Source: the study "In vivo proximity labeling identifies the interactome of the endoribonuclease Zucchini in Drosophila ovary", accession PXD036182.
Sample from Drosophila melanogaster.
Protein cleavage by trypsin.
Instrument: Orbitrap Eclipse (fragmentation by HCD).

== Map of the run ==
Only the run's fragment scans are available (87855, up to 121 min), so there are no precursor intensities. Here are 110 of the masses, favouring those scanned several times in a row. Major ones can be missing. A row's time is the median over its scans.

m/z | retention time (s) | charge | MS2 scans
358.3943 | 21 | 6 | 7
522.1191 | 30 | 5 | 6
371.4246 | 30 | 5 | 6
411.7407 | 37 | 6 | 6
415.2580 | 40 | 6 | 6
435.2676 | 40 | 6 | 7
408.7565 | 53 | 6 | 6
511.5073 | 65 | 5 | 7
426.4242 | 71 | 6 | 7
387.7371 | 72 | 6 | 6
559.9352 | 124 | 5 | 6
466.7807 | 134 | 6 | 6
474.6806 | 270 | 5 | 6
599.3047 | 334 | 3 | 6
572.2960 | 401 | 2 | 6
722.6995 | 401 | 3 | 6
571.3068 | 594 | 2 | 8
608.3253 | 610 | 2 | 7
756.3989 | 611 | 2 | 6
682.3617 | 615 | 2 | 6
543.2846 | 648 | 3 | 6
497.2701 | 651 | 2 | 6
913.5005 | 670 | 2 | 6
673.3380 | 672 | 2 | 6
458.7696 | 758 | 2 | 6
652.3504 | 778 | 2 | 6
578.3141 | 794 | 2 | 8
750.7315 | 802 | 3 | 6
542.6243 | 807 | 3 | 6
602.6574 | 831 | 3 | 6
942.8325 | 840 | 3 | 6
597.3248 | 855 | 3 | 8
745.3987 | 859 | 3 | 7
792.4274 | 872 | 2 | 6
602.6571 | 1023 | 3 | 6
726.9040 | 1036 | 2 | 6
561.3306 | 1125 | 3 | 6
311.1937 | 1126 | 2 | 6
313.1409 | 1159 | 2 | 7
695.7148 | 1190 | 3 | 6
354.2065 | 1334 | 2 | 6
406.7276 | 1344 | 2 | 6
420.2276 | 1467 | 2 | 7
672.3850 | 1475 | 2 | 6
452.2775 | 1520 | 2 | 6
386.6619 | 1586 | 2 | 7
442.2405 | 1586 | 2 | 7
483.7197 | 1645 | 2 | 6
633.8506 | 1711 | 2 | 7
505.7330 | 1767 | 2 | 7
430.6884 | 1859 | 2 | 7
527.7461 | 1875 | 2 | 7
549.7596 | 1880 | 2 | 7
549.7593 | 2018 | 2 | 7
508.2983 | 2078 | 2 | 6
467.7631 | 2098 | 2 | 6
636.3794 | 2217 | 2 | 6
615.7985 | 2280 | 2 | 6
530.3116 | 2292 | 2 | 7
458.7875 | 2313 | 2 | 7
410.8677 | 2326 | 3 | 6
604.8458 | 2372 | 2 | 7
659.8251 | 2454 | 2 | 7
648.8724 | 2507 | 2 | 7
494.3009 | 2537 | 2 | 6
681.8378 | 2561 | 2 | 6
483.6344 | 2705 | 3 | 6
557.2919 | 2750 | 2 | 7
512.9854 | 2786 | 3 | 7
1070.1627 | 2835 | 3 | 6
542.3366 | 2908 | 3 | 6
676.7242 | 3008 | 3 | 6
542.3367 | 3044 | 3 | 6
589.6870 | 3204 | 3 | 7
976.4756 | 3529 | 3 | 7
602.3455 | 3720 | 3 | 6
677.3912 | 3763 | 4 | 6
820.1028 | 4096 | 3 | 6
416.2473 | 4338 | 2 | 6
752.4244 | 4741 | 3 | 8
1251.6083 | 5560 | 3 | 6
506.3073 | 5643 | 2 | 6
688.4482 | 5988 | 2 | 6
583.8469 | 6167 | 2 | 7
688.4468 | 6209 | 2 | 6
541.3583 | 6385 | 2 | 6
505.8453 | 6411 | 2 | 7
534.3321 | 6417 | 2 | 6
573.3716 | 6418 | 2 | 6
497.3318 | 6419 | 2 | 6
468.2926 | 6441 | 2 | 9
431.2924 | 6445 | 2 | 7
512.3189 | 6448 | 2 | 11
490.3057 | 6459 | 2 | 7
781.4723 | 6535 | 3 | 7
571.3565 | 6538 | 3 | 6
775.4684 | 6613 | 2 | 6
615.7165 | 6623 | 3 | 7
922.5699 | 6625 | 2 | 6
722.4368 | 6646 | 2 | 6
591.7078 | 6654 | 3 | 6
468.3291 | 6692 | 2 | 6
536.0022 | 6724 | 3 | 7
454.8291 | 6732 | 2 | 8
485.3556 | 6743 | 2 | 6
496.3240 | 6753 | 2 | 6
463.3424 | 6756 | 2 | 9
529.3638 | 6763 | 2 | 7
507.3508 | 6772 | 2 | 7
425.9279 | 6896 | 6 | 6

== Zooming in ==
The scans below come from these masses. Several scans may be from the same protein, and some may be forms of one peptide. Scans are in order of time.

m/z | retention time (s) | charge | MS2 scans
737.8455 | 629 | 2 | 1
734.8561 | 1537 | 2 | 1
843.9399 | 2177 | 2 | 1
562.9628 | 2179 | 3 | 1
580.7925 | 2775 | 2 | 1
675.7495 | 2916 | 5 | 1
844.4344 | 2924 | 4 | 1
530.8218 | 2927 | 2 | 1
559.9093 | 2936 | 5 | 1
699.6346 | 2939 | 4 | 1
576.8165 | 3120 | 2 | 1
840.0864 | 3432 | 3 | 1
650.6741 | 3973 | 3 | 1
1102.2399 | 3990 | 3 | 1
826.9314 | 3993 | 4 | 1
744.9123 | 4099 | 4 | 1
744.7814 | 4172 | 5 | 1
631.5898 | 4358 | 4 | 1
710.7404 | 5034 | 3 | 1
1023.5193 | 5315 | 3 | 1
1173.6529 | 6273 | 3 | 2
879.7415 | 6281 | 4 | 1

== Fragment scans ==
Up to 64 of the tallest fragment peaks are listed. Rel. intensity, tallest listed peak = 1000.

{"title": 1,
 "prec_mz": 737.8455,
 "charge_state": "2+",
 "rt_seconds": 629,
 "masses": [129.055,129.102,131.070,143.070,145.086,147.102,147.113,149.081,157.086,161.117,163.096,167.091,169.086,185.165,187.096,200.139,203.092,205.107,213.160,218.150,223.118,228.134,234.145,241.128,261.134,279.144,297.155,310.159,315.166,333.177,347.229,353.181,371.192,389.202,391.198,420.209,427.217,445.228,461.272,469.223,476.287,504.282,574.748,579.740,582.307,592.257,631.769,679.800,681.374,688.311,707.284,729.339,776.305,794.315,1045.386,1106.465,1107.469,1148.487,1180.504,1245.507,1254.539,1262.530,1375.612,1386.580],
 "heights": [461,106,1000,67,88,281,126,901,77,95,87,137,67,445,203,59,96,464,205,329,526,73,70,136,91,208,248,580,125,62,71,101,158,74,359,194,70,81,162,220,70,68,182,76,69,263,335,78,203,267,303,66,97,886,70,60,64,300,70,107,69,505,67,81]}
Fragment ions:
147.113,y1
218.150,y2
333.177,y3
420.209,y4
592.257,y6
707.284,y7
794.315,y8
1148.487,y9
574.748,y9²⁺
1262.530,y10
631.769,y10²⁺
1375.612,y11
688.311,y11²⁺
213.160,b2
681.374,b4
129.102,y1-H2O
200.139,y2-H2O
315.166,y3-H2O
776.305,y8-H2O
1245.507,y10-NH3
679.800,y11-NH3²⁺
185.165,a2
729.339,parent-NH3²⁺
582.307,internal LNK[+226.0776]
Suggested sequence: VLNK[+226.0776]SDGDSDAK
Est. probability: 0.90

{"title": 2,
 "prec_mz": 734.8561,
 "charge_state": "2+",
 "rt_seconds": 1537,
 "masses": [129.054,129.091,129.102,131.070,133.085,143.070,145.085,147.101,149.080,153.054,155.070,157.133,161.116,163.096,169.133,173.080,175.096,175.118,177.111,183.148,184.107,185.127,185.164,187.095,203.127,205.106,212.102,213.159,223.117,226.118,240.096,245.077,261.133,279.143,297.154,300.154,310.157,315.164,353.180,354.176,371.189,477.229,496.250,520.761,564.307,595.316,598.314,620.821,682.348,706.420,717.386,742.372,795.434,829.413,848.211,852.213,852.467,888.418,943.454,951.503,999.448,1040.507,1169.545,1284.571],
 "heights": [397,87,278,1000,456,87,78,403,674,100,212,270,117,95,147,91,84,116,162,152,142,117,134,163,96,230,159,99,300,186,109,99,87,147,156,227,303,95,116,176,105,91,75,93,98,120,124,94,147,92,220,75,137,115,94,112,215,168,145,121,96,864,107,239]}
Fragment ions:
175.118,y1
496.250,y4
595.316,y5
682.348,y6
829.413,y7
943.454,y8
1040.507,y9
520.761,y9²⁺
1169.545,y10
1284.571,y11
185.127,b2
300.154,b3
157.133,a2
Suggested sequence: AIDEPNFSVSYAR
Est. probability: 0.99

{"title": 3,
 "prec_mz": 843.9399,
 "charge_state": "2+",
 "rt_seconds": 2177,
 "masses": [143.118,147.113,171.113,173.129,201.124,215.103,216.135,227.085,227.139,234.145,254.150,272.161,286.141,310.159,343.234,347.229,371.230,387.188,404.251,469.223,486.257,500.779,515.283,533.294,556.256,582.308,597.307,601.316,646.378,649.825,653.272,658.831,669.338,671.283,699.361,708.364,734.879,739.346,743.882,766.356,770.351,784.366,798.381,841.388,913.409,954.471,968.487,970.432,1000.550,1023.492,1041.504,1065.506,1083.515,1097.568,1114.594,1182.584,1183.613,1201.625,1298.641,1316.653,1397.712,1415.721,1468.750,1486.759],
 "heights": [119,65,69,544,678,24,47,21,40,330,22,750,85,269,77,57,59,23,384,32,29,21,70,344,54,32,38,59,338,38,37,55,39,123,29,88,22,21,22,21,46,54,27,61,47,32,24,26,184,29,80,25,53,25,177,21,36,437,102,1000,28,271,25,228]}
Fragment ions:
147.113,y1
234.145,y2
347.229,y3
404.251,y4
533.294,y5
646.378,y6
1000.550,y7
500.779,y7²⁺
1114.594,y8
1201.625,y9
601.316,y9²⁺
1316.653,y10
658.831,y10²⁺
1415.721,y11
708.364,y11²⁺
1486.759,y12
743.882,y12²⁺
201.124,b2
272.161,b3
371.230,b4
486.257,b5
1041.504,b8
216.135,y2-H2O
515.283,y5-H2O
1097.568,y8-NH3
1183.613,y9-H2O
1298.641,y10-H2O
649.825,y10-H2O²⁺
1397.712,y11-H2O
699.361,y11-H2O²⁺
1468.750,y12-H2O
734.879,y12-H2O²⁺
254.150,b3-H2O
1023.492,b8-H2O
173.129,a2
343.234,a4
143.118,internal AV-CO
171.113,internal AV
215.103,internal VD
286.141,internal AVD
387.188,internal EGLS
469.223,internal NK[+226.0776]
556.256,internal SNK[+226.0776]
582.308,internal NK[+226.0776]L
597.307,internal K[+226.0776]LE
669.338,internal SNK[+226.0776]L
671.283,internal DSNK[+226.0776]
Suggested sequence: SLAVDSNK[+226.0776]LEGLSK
Est. probability: 0.90

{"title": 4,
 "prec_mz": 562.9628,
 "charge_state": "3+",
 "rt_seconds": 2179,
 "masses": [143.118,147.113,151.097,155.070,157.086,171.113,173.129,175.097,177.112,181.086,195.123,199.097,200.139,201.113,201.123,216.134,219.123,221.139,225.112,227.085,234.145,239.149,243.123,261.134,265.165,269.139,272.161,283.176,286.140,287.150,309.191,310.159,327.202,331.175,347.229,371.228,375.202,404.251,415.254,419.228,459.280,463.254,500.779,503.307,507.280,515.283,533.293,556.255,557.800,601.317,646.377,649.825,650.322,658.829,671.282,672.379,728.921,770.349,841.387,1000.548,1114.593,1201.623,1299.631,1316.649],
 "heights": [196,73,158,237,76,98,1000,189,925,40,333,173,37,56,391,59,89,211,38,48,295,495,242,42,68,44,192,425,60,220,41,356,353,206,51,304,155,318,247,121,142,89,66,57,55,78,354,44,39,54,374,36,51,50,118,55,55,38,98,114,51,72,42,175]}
The same neutral mass as scan 3, in a different charge state and at about the same time. Shared peaks include that scan's y6, y7, y7²⁺, y8, y9, y9²⁺, y10 and y10²⁺.
Fragment ions:
147.113,y1
234.145,y2
347.229,y3
404.251,y4
533.293,y5
646.377,y6
1000.548,y7
500.779,y7²⁺
1114.593,y8
557.800,y8²⁺
1201.623,y9
601.317,y9²⁺
1316.649,y10
658.829,y10²⁺
201.123,b2
272.161,b3
371.228,b4
216.134,y2-H2O
515.283,y5-H2O
1299.631,y10-NH3
649.825,y10-H2O²⁺
650.322,y10-NH3²⁺
173.129,a2
286.140,internal AVD
556.255,internal SNK[+226.0776]
671.282,internal DSNK[+226.0776]
Suggested sequence: SLAVDSNK[+226.0776]LEGLSK
Est. probability: 0.90

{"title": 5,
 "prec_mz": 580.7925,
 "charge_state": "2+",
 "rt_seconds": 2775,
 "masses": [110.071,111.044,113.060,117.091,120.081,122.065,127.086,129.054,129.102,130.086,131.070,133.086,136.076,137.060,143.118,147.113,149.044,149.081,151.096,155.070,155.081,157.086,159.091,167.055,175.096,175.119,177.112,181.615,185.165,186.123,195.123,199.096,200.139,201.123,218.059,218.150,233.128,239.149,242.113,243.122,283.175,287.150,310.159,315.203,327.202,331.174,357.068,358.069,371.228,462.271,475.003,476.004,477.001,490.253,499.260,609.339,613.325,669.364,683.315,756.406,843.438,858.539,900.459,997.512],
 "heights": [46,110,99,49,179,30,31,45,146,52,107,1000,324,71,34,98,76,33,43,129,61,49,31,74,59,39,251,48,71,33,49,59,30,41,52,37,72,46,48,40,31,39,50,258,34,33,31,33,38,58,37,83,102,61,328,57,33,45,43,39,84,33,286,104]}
Fragment ions:
147.113,y1
218.150,y2
315.203,y3
462.271,y4
609.339,y5
756.406,y6
843.438,y7
900.459,y8
997.512,y9
499.260,y9²⁺
129.102,y1-H2O
130.086,y1-NH3
200.139,y2-H2O
201.123,y2-NH3
490.253,y9-H2O²⁺
233.128,a2
242.113,internal PGS
683.315,internal PGSFFF
120.081,imm(F)
136.076,imm(Y)
Suggested sequence: YPGSFFFPAK
Est. probability: 0.99

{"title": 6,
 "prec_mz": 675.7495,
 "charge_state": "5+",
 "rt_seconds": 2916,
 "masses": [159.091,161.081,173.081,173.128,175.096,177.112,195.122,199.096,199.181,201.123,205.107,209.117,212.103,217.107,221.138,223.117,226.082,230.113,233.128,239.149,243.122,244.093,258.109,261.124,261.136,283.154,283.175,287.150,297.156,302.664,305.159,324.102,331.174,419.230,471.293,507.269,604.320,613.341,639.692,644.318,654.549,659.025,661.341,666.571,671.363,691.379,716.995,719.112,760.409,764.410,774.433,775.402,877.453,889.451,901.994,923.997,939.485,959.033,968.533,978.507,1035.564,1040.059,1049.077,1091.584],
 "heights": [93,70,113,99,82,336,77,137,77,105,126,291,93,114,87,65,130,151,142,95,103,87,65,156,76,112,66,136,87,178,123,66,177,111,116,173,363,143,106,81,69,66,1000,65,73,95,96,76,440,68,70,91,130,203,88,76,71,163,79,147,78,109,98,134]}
Fragment ions:
507.269,y4
604.320,y5
302.664,y5²⁺
661.341,y6
331.174,y6²⁺
760.409,y7
889.451,y8
244.093,b2
1049.077,b18²⁺
644.318,y6-NH3
226.082,b2-H2O
764.410,b14-NH3²⁺
901.994,b16-H2O²⁺
959.033,b17-NH3²⁺
1040.059,b18-H2O²⁺
Suggested sequence: ENSPSNVAKKFLKTYLIYC[+57.0215]TQEVGPNFAR
Est. probability: 0.90

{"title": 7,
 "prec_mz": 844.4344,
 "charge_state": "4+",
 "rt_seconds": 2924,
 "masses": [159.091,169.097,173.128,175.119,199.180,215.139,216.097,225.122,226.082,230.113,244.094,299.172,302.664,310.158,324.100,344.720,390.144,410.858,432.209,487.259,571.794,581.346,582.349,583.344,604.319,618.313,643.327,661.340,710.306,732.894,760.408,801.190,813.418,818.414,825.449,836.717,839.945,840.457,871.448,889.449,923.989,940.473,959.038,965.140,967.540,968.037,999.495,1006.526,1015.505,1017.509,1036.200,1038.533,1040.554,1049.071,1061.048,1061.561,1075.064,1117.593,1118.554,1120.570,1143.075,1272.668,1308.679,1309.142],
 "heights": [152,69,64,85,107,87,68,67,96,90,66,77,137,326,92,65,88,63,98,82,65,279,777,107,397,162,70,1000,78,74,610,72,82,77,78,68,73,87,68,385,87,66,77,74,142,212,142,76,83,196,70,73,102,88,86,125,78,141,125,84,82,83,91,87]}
The same neutral mass as scan 6, in a different charge state and at about the same time. The peaks in common include that scan's b2, b18²⁺, y5, y5²⁺, y6, y7 and y8.
Fragment ions:
175.119,y1
604.319,y5
302.664,y5²⁺
661.340,y6
760.408,y7
889.449,y8
1017.509,y9
1118.554,y10
244.094,b2
967.540,b17²⁺
1049.071,b18²⁺
871.448,y8-H2O
999.495,y9-H2O
226.082,b2-H2O
710.306,b7-H2O
1040.554,b18-NH3²⁺
1120.570,b19-NH3²⁺
216.097,a2
230.113,internal TQ
324.100,internal YC[+57.0215]
390.144,internal C[+57.0215]TQ
968.037,b17²⁺ isotope
Suggested sequence: ENSPSNVAKKFLKTYLIYC[+57.0215]TQEVGPNFAR
Est. probability: 0.90

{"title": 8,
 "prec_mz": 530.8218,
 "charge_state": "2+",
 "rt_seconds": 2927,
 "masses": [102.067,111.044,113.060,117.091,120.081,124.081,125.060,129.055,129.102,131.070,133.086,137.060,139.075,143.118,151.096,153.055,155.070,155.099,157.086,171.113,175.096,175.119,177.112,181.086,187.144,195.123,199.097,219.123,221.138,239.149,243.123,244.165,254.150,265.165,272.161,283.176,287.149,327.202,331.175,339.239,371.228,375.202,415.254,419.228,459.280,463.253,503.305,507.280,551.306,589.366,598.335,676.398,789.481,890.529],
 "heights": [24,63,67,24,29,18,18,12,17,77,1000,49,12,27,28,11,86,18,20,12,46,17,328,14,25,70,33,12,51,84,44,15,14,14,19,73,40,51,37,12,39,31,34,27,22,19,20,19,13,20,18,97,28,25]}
Fragment ions:
175.119,y1
589.366,y5
676.398,y6
789.481,y7
890.529,y8
171.113,b2
272.161,b3
254.150,b3-H2O
143.118,a2
244.165,a3
Suggested sequence: GLTISSLLTR
Est. probability: 0.80

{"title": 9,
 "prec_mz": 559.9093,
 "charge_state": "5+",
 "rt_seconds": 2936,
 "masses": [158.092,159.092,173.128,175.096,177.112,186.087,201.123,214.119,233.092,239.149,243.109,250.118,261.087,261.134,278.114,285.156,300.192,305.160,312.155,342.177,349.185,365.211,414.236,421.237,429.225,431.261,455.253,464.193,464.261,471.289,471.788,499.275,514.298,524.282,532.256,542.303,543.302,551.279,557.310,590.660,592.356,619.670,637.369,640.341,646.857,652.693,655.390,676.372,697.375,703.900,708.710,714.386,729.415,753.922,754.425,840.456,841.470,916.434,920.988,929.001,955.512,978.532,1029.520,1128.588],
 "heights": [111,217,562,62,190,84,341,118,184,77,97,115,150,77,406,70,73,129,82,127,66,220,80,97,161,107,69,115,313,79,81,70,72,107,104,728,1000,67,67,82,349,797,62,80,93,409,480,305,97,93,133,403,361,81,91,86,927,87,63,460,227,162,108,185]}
Fragment ions:
464.261,y4
592.356,y5
729.415,y6
365.211,y6²⁺
471.289,y8²⁺
590.660,y15³⁺
929.001,y16²⁺
619.670,y16³⁺
978.532,y17²⁺
652.693,y17³⁺
676.372,y18³⁺
714.386,y19³⁺
201.123,b2
300.192,b3
414.236,b4
840.456,b8
158.092,y1-NH3
305.160,y2-NH3
524.282,b5-H2O
637.369,b6-H2O
173.128,a2
186.087,internal NA
214.119,internal VN
243.109,internal NQ
285.156,internal NAV
342.177,internal VNQ
471.788,y8²⁺ isotope
Suggested sequence: TVVNQLNAVSTEERAIELVHKAAFR
Est. probability: 0.99

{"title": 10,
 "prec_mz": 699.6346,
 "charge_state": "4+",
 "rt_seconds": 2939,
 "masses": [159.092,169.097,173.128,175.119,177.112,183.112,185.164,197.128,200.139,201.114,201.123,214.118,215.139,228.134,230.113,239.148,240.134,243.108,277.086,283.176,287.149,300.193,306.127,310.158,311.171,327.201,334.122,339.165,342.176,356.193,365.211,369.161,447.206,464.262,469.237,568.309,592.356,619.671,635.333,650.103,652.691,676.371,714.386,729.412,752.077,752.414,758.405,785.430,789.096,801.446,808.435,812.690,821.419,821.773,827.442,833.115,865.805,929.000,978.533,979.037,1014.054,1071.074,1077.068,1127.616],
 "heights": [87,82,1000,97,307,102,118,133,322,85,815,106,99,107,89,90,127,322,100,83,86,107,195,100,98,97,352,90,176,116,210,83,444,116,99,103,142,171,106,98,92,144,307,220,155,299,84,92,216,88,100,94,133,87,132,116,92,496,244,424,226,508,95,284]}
Same neutral mass as scan 9, at another charge and at about the same time. The peaks in common include scan 9's y6, y6²⁺, y16²⁺, y16³⁺, y17²⁺, y17³⁺, y18³⁺ and y19³⁺.
Fragment ions:
175.119,y1
464.262,y4
592.356,y5
729.412,y6
365.211,y6²⁺
929.000,y16²⁺
619.671,y16³⁺
978.533,y17²⁺
652.691,y17³⁺
1014.054,y18²⁺
676.371,y18³⁺
1071.074,y19²⁺
714.386,y19³⁺
752.077,y20³⁺
865.805,y23³⁺
201.123,b2
300.193,b3
183.112,b2-H2O
173.128,a2
200.139,internal KA
214.118,internal VN
228.134,internal LN
243.108,internal NQ
342.176,internal VNQ
356.193,internal NQL
752.414,y20³⁺ isotope
979.037,y17²⁺ isotope
Suggested sequence: TVVNQLNAVSTEERAIELVHKAAFR
Est. probability: 0.99

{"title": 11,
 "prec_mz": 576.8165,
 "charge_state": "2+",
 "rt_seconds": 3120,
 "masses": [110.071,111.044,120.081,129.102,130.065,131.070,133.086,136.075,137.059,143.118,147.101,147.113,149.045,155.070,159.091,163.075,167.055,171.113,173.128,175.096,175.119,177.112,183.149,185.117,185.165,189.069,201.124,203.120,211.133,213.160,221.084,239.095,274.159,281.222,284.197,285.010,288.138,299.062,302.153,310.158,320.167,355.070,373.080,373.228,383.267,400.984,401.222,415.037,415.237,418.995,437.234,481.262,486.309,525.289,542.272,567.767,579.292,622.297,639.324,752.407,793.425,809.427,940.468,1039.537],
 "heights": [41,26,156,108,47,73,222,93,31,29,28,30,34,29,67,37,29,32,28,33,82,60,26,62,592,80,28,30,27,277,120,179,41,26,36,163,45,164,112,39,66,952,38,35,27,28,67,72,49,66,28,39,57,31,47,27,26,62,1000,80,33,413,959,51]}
Fragment ions:
175.119,y1
542.272,y4
639.324,y5
320.167,y5²⁺
752.407,y6
809.427,y7
940.468,y8
1039.537,y9
213.160,b2
401.222,b4
622.297,y5-NH3
185.165,a2
373.228,a4
143.118,internal GL-CO
171.113,internal GL
189.069,internal MG
288.138,internal VMG
302.153,internal MGL
120.081,imm(F)
136.075,imm(Y)
Suggested sequence: LVMGLPFYGR
Est. probability: 0.99

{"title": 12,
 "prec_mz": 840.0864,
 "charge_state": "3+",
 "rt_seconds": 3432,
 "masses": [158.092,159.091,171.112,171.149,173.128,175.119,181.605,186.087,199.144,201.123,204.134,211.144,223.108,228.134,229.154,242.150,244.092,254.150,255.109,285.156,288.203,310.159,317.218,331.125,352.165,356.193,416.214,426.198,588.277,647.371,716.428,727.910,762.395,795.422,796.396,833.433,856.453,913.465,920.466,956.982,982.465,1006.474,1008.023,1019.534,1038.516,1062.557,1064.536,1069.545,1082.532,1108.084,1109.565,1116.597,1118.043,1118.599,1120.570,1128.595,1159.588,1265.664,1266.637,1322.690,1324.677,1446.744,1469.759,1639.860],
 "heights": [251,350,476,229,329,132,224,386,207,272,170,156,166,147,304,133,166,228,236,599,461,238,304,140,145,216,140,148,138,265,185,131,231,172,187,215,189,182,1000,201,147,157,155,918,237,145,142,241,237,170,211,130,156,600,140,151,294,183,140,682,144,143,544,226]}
Fragment ions:
204.134,y2
317.218,y3
647.371,y6
762.395,y7
833.433,y8
920.466,y9
1019.534,y10
1118.599,y11
1265.664,y12
1322.690,y13
1469.759,y14
1639.860,y16
913.465,y18²⁺
956.982,y19²⁺
1038.516,y20²⁺
171.112,b2
285.156,b3
356.193,b4
426.198,b5-NH3
588.277,b6-H2O
158.092,internal NA-CO
171.149,internal VV-CO
186.087,internal NA
199.144,internal VV
242.150,internal AGL
244.092,internal DAG
331.125,internal SDAG
352.165,internal FGF
Suggested sequence: AVNASYSDAGLFGFVVSADSKDIGK
Est. probability: 0.99

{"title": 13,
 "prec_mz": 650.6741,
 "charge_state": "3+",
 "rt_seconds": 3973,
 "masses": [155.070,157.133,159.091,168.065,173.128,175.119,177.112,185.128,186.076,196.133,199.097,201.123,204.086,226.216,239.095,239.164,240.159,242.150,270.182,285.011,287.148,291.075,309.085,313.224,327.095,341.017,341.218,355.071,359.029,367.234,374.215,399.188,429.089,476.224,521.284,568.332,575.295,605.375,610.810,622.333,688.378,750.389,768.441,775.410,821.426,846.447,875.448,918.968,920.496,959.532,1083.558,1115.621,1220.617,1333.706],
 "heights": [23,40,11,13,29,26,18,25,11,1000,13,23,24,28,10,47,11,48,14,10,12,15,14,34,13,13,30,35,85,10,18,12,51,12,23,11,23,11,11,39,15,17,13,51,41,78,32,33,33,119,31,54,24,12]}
Fragment ions:
175.119,y1
374.215,y4
521.284,y5
622.333,y6
750.389,y7
821.426,y8
920.496,y9
1083.558,y10
1220.617,y11
610.810,y11²⁺
1333.706,y12
875.448,y16²⁺
918.968,y17²⁺
201.123,b2
399.188,b4-H2O
173.128,a2
Suggested sequence: LSSESLLHYVAQTFAAGR
Est. probability: 0.99
Probable co-eluting peptide: ALGVLASLVWDR (2+), giving b2 185.128, b3 242.150, b4 341.218, y3 476.224, y4 575.295, y5 688.378, y6 775.410, y7 846.447, y8 959.532, y10 1115.621

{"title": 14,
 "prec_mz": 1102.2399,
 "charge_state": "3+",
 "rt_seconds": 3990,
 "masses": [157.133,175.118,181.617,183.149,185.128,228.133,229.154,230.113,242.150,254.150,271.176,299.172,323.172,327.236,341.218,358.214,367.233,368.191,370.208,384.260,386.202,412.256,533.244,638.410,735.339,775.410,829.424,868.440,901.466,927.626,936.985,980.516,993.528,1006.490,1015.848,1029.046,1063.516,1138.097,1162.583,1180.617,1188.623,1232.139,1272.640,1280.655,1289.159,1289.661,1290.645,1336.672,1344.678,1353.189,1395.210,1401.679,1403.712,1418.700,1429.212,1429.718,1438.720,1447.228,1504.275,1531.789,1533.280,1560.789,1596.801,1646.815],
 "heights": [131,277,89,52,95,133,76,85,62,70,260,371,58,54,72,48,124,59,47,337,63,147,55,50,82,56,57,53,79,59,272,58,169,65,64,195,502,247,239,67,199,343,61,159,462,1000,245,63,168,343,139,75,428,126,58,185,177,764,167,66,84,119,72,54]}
Fragment ions:
175.118,y1
533.244,y4
735.339,y6
1006.490,y9
1063.516,y10
1162.583,y11
1290.645,y12
1418.700,y13
1531.789,y14
901.466,y16²⁺
936.985,y17²⁺
993.528,y18²⁺
1029.046,y19²⁺
1138.097,y21²⁺
1188.623,y22²⁺
1232.139,y23²⁺
1289.159,y24²⁺
1353.189,y25²⁺
1403.712,y26²⁺
1447.228,y27²⁺
1560.789,y30²⁺
185.128,b2
242.150,b3
299.172,b4
412.256,b5
1272.640,y12-H2O
1401.679,y13-NH3
1280.655,y24-NH3²⁺
1344.678,y25-NH3²⁺
1395.210,y26-NH3²⁺
1438.720,y27-NH3²⁺
157.133,a2
271.176,a4
384.260,a5
228.133,internal NI
230.113,internal TQ
370.208,internal IQQ
1289.661,y24²⁺ isotope
Suggested sequence: LAGGLSTQNSTAFAIARNIQQVGGTLTTWGDR
Est. probability: 0.99

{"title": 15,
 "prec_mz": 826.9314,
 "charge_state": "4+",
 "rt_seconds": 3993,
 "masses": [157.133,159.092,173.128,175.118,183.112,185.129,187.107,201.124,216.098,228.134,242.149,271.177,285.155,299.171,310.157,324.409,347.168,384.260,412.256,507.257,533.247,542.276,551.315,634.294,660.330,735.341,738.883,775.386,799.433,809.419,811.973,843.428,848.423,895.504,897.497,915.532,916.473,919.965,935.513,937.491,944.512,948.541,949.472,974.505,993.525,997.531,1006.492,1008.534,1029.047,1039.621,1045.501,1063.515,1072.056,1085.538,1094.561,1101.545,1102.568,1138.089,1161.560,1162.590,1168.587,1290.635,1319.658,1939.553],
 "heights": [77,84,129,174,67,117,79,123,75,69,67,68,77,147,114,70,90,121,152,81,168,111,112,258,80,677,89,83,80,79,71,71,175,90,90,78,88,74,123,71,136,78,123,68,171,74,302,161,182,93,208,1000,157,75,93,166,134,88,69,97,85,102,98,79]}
Same neutral mass as scan 14, in a different charge state and at about the same time. The peaks in common include scan 14's y6, y9, y10, y11, y12, y18²⁺, y19²⁺ and y21²⁺.
Fragment ions:
175.118,y1
347.168,y3
533.247,y4
634.294,y5
735.341,y6
848.423,y7
949.472,y8
1006.492,y9
1063.515,y10
1162.590,y11
1290.635,y12
993.525,y18²⁺
1029.047,y19²⁺
1102.568,y20²⁺
1138.089,y21²⁺
185.129,b2
242.149,b3
299.171,b4
412.256,b5
1101.545,b12
1319.658,b14
1072.056,b21²⁺
1045.501,y10-H2O
157.133,a2
271.177,a4
384.260,a5
173.128,internal LS-CO
183.112,internal LS-H2O
201.124,internal LS
216.098,internal GGT
228.134,internal NI
285.155,internal QVG
159.092,imm(W)
Suggested sequence: LAGGLSTQNSTAFAIARNIQQVGGTLTTWGDR
Est. probability: 0.99

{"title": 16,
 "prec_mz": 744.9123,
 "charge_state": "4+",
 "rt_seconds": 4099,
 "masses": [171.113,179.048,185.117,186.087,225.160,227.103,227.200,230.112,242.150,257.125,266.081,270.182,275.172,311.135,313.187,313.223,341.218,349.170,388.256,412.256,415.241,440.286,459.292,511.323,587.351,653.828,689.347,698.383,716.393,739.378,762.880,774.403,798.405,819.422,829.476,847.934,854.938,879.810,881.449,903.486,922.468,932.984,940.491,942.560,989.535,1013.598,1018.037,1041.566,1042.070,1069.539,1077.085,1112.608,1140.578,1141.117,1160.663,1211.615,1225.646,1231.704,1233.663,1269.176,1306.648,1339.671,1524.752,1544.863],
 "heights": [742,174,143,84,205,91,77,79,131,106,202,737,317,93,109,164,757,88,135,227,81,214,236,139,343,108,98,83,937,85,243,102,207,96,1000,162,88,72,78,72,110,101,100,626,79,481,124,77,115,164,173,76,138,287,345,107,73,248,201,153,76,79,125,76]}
Fragment ions:
275.172,y3
388.256,y4
459.292,y5
587.351,y6
716.393,y7
829.476,y8
415.241,y8²⁺
942.560,y9
1013.598,y10
1160.663,y11
1231.704,y12
1544.863,y15
1041.566,y20²⁺
1077.085,y21²⁺
1112.608,y22²⁺
1141.117,y23²⁺
1233.663,y25²⁺
1269.176,y26²⁺
171.113,b2
270.182,b3
341.218,b4
440.286,b5
511.323,b6
1018.037,b22²⁺
698.383,y7-H2O
313.223,a4
186.087,internal GQ
230.112,internal AAS
242.150,internal AVA
257.125,internal AGQ
313.187,internal QAL
1042.070,y20²⁺ isotope
Suggested sequence: AVVAVAGQGAAASNHKEALAFAILEQALGAK
Est. probability: 0.99

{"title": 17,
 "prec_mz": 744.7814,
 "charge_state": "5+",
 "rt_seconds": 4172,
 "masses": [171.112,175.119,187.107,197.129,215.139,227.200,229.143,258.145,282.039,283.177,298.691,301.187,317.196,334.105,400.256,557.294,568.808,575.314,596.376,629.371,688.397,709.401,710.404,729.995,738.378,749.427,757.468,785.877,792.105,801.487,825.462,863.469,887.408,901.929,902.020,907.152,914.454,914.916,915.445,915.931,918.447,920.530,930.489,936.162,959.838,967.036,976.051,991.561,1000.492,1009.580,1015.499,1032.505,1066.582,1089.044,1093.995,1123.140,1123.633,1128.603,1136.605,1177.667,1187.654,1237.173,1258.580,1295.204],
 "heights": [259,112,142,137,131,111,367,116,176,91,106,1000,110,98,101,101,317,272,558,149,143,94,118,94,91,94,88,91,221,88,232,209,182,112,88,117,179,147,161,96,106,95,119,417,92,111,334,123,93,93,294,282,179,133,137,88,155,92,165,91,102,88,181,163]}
Fragment ions:
301.187,y3
400.256,y4
596.376,y6
298.691,y6²⁺
914.916,b14²⁺
1093.995,b17²⁺
187.107,y2-NH3
283.177,y3-H2O
991.561,y10-NH3
Suggested sequence: EEPWSKHYKMYSYVTQELVDVVNANLPVVPGK
Est. probability: 0.60
Probable co-eluting peptide: VASMDVELTVEERNLLSVAYKNVIGAR (4+), giving b2 171.112, y1 175.119, b3 258.145, y6 629.371, y7 757.468, y8 920.530, y11 1177.667

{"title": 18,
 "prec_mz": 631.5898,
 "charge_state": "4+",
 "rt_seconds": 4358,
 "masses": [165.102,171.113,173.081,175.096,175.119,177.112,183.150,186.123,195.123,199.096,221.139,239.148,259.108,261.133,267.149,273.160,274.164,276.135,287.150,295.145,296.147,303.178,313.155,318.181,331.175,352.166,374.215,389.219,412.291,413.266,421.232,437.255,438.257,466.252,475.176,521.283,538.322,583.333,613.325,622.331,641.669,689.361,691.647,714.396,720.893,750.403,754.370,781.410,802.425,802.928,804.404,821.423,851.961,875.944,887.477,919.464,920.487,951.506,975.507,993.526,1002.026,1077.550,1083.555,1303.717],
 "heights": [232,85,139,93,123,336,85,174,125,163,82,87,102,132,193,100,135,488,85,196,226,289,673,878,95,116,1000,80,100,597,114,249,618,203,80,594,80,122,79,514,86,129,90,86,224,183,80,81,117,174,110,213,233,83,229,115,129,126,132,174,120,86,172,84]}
Against scan 13, the neutral mass is about 573.33 Da heavier. Shared peaks include that scan's y1, y4, y5, y6, y8, y9 and y10.
Fragment ions:
175.119,y1
303.178,y3
374.215,y4
521.283,y5
622.331,y6
821.423,y8
920.487,y9
1083.555,y10
975.507,y18²⁺
276.135,b2
389.219,b3
1077.550,b10
1303.717,b12
720.893,b13²⁺
802.425,b14²⁺
851.961,b15²⁺
887.477,b16²⁺
951.506,b17²⁺
1002.026,b18²⁺
804.404,y8-NH3
259.108,b2-NH3
993.526,b18-NH3²⁺
171.113,internal LG
186.123,internal GK
412.291,internal LGKL
802.928,b14²⁺ isotope
Suggested sequence: FQLGKLSSESLLHYVAQTFAAGR
Est. probability: 0.99

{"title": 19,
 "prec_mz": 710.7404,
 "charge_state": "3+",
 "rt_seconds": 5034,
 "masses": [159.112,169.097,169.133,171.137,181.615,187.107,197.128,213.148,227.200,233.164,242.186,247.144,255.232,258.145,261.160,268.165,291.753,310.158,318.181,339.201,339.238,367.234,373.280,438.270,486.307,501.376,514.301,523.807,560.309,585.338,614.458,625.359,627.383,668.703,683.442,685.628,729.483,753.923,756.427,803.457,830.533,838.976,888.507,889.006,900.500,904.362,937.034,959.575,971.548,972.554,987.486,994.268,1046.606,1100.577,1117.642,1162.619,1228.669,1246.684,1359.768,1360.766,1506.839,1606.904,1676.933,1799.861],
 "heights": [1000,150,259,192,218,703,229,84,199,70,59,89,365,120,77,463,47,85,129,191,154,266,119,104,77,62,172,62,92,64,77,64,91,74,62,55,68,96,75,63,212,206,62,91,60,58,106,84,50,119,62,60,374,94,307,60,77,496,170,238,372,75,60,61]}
Fragment ions:
373.280,y3
501.376,y4
614.458,y5
729.483,y6
830.533,y7
959.575,y8
1046.606,y9
523.807,y9²⁺
1117.642,y10
1246.684,y11
1359.768,y12
1506.839,y13
753.923,y13²⁺
803.457,y14²⁺
1676.933,y15
838.976,y15²⁺
888.507,y16²⁺
937.034,y17²⁺
972.554,y18²⁺
187.107,b2
258.145,b3
242.186,y2-H2O
1228.669,y11-H2O
169.097,b2-H2O
159.112,a2
169.133,internal PV-CO
197.128,internal PV
233.164,internal FI-CO
247.144,internal VF
261.160,internal FI
268.165,internal VAP
318.181,internal AVF
339.201,internal APVA
367.234,internal VAPV
514.301,internal PVAVF
627.383,internal PVAVFI
889.006,y16²⁺ isotope
1360.766,y12 isotope
Suggested sequence: SVAPVAVFIEASETDLKLIK
Est. probability: 0.99

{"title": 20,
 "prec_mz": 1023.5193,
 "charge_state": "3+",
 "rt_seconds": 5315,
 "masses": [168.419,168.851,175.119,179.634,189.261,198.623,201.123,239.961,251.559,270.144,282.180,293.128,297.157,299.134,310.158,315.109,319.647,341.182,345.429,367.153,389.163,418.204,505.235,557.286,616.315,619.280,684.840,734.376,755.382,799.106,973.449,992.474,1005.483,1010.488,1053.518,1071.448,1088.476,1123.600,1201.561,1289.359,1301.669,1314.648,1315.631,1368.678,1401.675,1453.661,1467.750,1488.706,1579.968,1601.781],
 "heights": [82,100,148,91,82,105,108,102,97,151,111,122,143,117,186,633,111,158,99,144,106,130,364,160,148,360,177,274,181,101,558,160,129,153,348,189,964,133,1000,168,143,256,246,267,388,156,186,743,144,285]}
Fragment ions:
175.119,y1
418.204,y3
505.235,y4
619.280,y5
973.449,y6
1088.476,y7
1201.561,y8
1314.648,y9
1401.675,y10
1488.706,y11
1601.781,y12
201.123,b2
557.286,b6
1053.518,b11
1368.678,b14
1467.750,b15
1071.448,y7-NH3
270.144,b3-H2O
341.182,b4-H2O
299.134,internal PSN
Suggested sequence: LSSAPTPTPSNPFAVLSSLIDK[+226.0776]NSNER
Est. probability: 0.90

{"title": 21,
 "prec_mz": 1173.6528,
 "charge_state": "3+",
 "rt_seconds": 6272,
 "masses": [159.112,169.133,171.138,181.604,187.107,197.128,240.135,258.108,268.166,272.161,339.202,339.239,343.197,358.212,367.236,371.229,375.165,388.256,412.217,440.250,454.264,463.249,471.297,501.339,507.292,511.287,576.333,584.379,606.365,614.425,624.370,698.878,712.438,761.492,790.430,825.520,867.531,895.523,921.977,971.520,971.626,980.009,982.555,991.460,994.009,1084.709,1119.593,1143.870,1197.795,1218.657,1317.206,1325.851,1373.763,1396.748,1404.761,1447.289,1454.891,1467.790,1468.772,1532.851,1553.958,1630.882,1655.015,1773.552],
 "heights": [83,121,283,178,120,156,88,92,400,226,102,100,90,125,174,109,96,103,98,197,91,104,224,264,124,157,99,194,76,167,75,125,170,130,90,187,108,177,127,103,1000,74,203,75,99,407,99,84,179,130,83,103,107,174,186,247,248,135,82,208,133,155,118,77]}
Fragment ions:
463.249,y5
576.333,y6
790.430,y8
1119.593,y11
1218.657,y12
1404.761,y14
1532.851,y15
187.107,b2
454.264,b5
624.370,b7
358.212,y4-H2O
240.135,b3-H2O
507.292,b6-H2O
606.365,b7-H2O
159.112,a2
Suggested sequence: SVAPVAVFIEASETDLKLIKSVVSEIVDLSAASK via the M+3 peak
Est. probability: 0.90

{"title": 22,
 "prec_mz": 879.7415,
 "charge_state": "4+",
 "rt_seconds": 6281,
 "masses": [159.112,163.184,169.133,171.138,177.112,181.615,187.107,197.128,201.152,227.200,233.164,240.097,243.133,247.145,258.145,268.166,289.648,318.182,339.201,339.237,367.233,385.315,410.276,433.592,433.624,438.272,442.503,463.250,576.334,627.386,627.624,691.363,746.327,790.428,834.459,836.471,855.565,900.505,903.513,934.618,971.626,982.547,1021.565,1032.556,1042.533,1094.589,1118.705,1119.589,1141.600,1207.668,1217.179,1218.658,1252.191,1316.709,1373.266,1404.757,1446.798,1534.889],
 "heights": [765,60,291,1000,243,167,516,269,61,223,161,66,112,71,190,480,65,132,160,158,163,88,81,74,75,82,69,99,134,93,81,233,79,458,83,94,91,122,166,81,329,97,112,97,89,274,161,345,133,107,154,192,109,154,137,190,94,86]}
Relative to scan 19, this peptide measures about 1385.74 Da heavier. Recurring here: that scan's b2 and b3. Moved by the same mass, divided by the ion's charge: scan 19's y13²⁺ to 1446.798 (y27²⁺ here).
Fragment ions:
463.250,y5
576.334,y6
691.363,y7
790.428,y8
903.513,y9
1032.556,y10
1119.589,y11
1218.658,y12
1404.757,y14
1252.191,y24²⁺
1316.709,y25²⁺
1373.266,y26²⁺
1446.798,y27²⁺
1021.565,y29³⁺
187.107,b2
258.145,b3
1207.668,y23-H2O²⁺
159.112,a2
268.166,internal VAP
318.182,internal AVF
339.201,internal APVA
367.233,internal VAPV
627.386,internal PVAVFI
Suggested sequence: SVAPVAVFIEASETDLKLIKSVVSEIVDLSAASK
Est. probability: 0.90

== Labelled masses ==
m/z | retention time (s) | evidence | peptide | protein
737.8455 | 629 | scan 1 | VLNK[+226.0776]SDGDSDAK | eIF4G1
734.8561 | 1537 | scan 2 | AIDEPNFSVSYAR | eIF4G1
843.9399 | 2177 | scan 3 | SLAVDSNK[+226.0776]LEGLSK | eIF4G1
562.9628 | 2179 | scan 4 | SLAVDSNK[+226.0776]LEGLSK | eIF4G1
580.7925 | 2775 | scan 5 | YPGSFFFPAK | Alg9
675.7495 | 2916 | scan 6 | ENSPSNVAKKFLKTYLIYC[+57.0215]TQEVGPNFAR | eIF4G1
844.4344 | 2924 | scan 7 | ENSPSNVAKKFLKTYLIYC[+57.0215]TQEVGPNFAR | eIF4G1
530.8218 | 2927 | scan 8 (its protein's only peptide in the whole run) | GLTISSLLTR (uncertain) | Arf4, if the peptide is right (rests on one peptide)
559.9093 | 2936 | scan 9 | TVVNQLNAVSTEERAIELVHKAAFR | UQCR-C2
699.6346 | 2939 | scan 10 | TVVNQLNAVSTEERAIELVHKAAFR | UQCR-C2
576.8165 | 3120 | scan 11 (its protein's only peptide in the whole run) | LVMGLPFYGR | Cht2 (rests on one peptide)
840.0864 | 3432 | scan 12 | AVNASYSDAGLFGFVVSADSKDIGK | UQCR-C2
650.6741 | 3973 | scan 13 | LSSESLLHYVAQTFAAGR | UQCR-C2
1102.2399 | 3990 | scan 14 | LAGGLSTQNSTAFAIARNIQQVGGTLTTWGDR | UQCR-C2
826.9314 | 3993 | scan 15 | LAGGLSTQNSTAFAIARNIQQVGGTLTTWGDR | UQCR-C2
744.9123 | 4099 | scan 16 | AVVAVAGQGAAASNHKEALAFAILEQALGAK | UQCR-C2
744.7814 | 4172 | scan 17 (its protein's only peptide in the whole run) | EEPWSKHYKMYSYVTQELVDVVNANLPVVPGK (uncertain) | S-formylglutathione hydrolase (C6SUZ3), if the peptide is right (rests on one peptide)
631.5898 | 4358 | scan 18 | FQLGKLSSESLLHYVAQTFAAGR | UQCR-C2
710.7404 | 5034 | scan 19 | SVAPVAVFIEASETDLKLIK | eIF4G1
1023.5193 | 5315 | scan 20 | LSSAPTPTPSNPFAVLSSLIDK[+226.0776]NSNER | eIF4G1
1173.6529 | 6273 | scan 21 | SVAPVAVFIEASETDLKLIKSVVSEIVDLSAASK via the M+3 peak | eIF4G1
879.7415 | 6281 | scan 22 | SVAPVAVFIEASETDLKLIKSVVSEIVDLSAASK | eIF4G1

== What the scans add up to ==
- Scans 1, 2, 3, 4, 6, 7, 19, 20, 21 and 22: 7 peptides of Eukaryotic translation initiation factor 4G1, isoform B (eIF4G1, A8DZ29). These scans cover residues 983-994, 1047-1059, 1367-1380, 1407-1433, 1544-1577 and 1688-1716 of its 1919 residues.
- Scans 9, 10, 12, 13, 14, 15, 16 and 18: 6 peptides of AT02348p (UQCR-C2, Q9VV75). These scans cover residues 79-110, 150-174, 186-208, 256-286 and 314-338 of its 440 residues.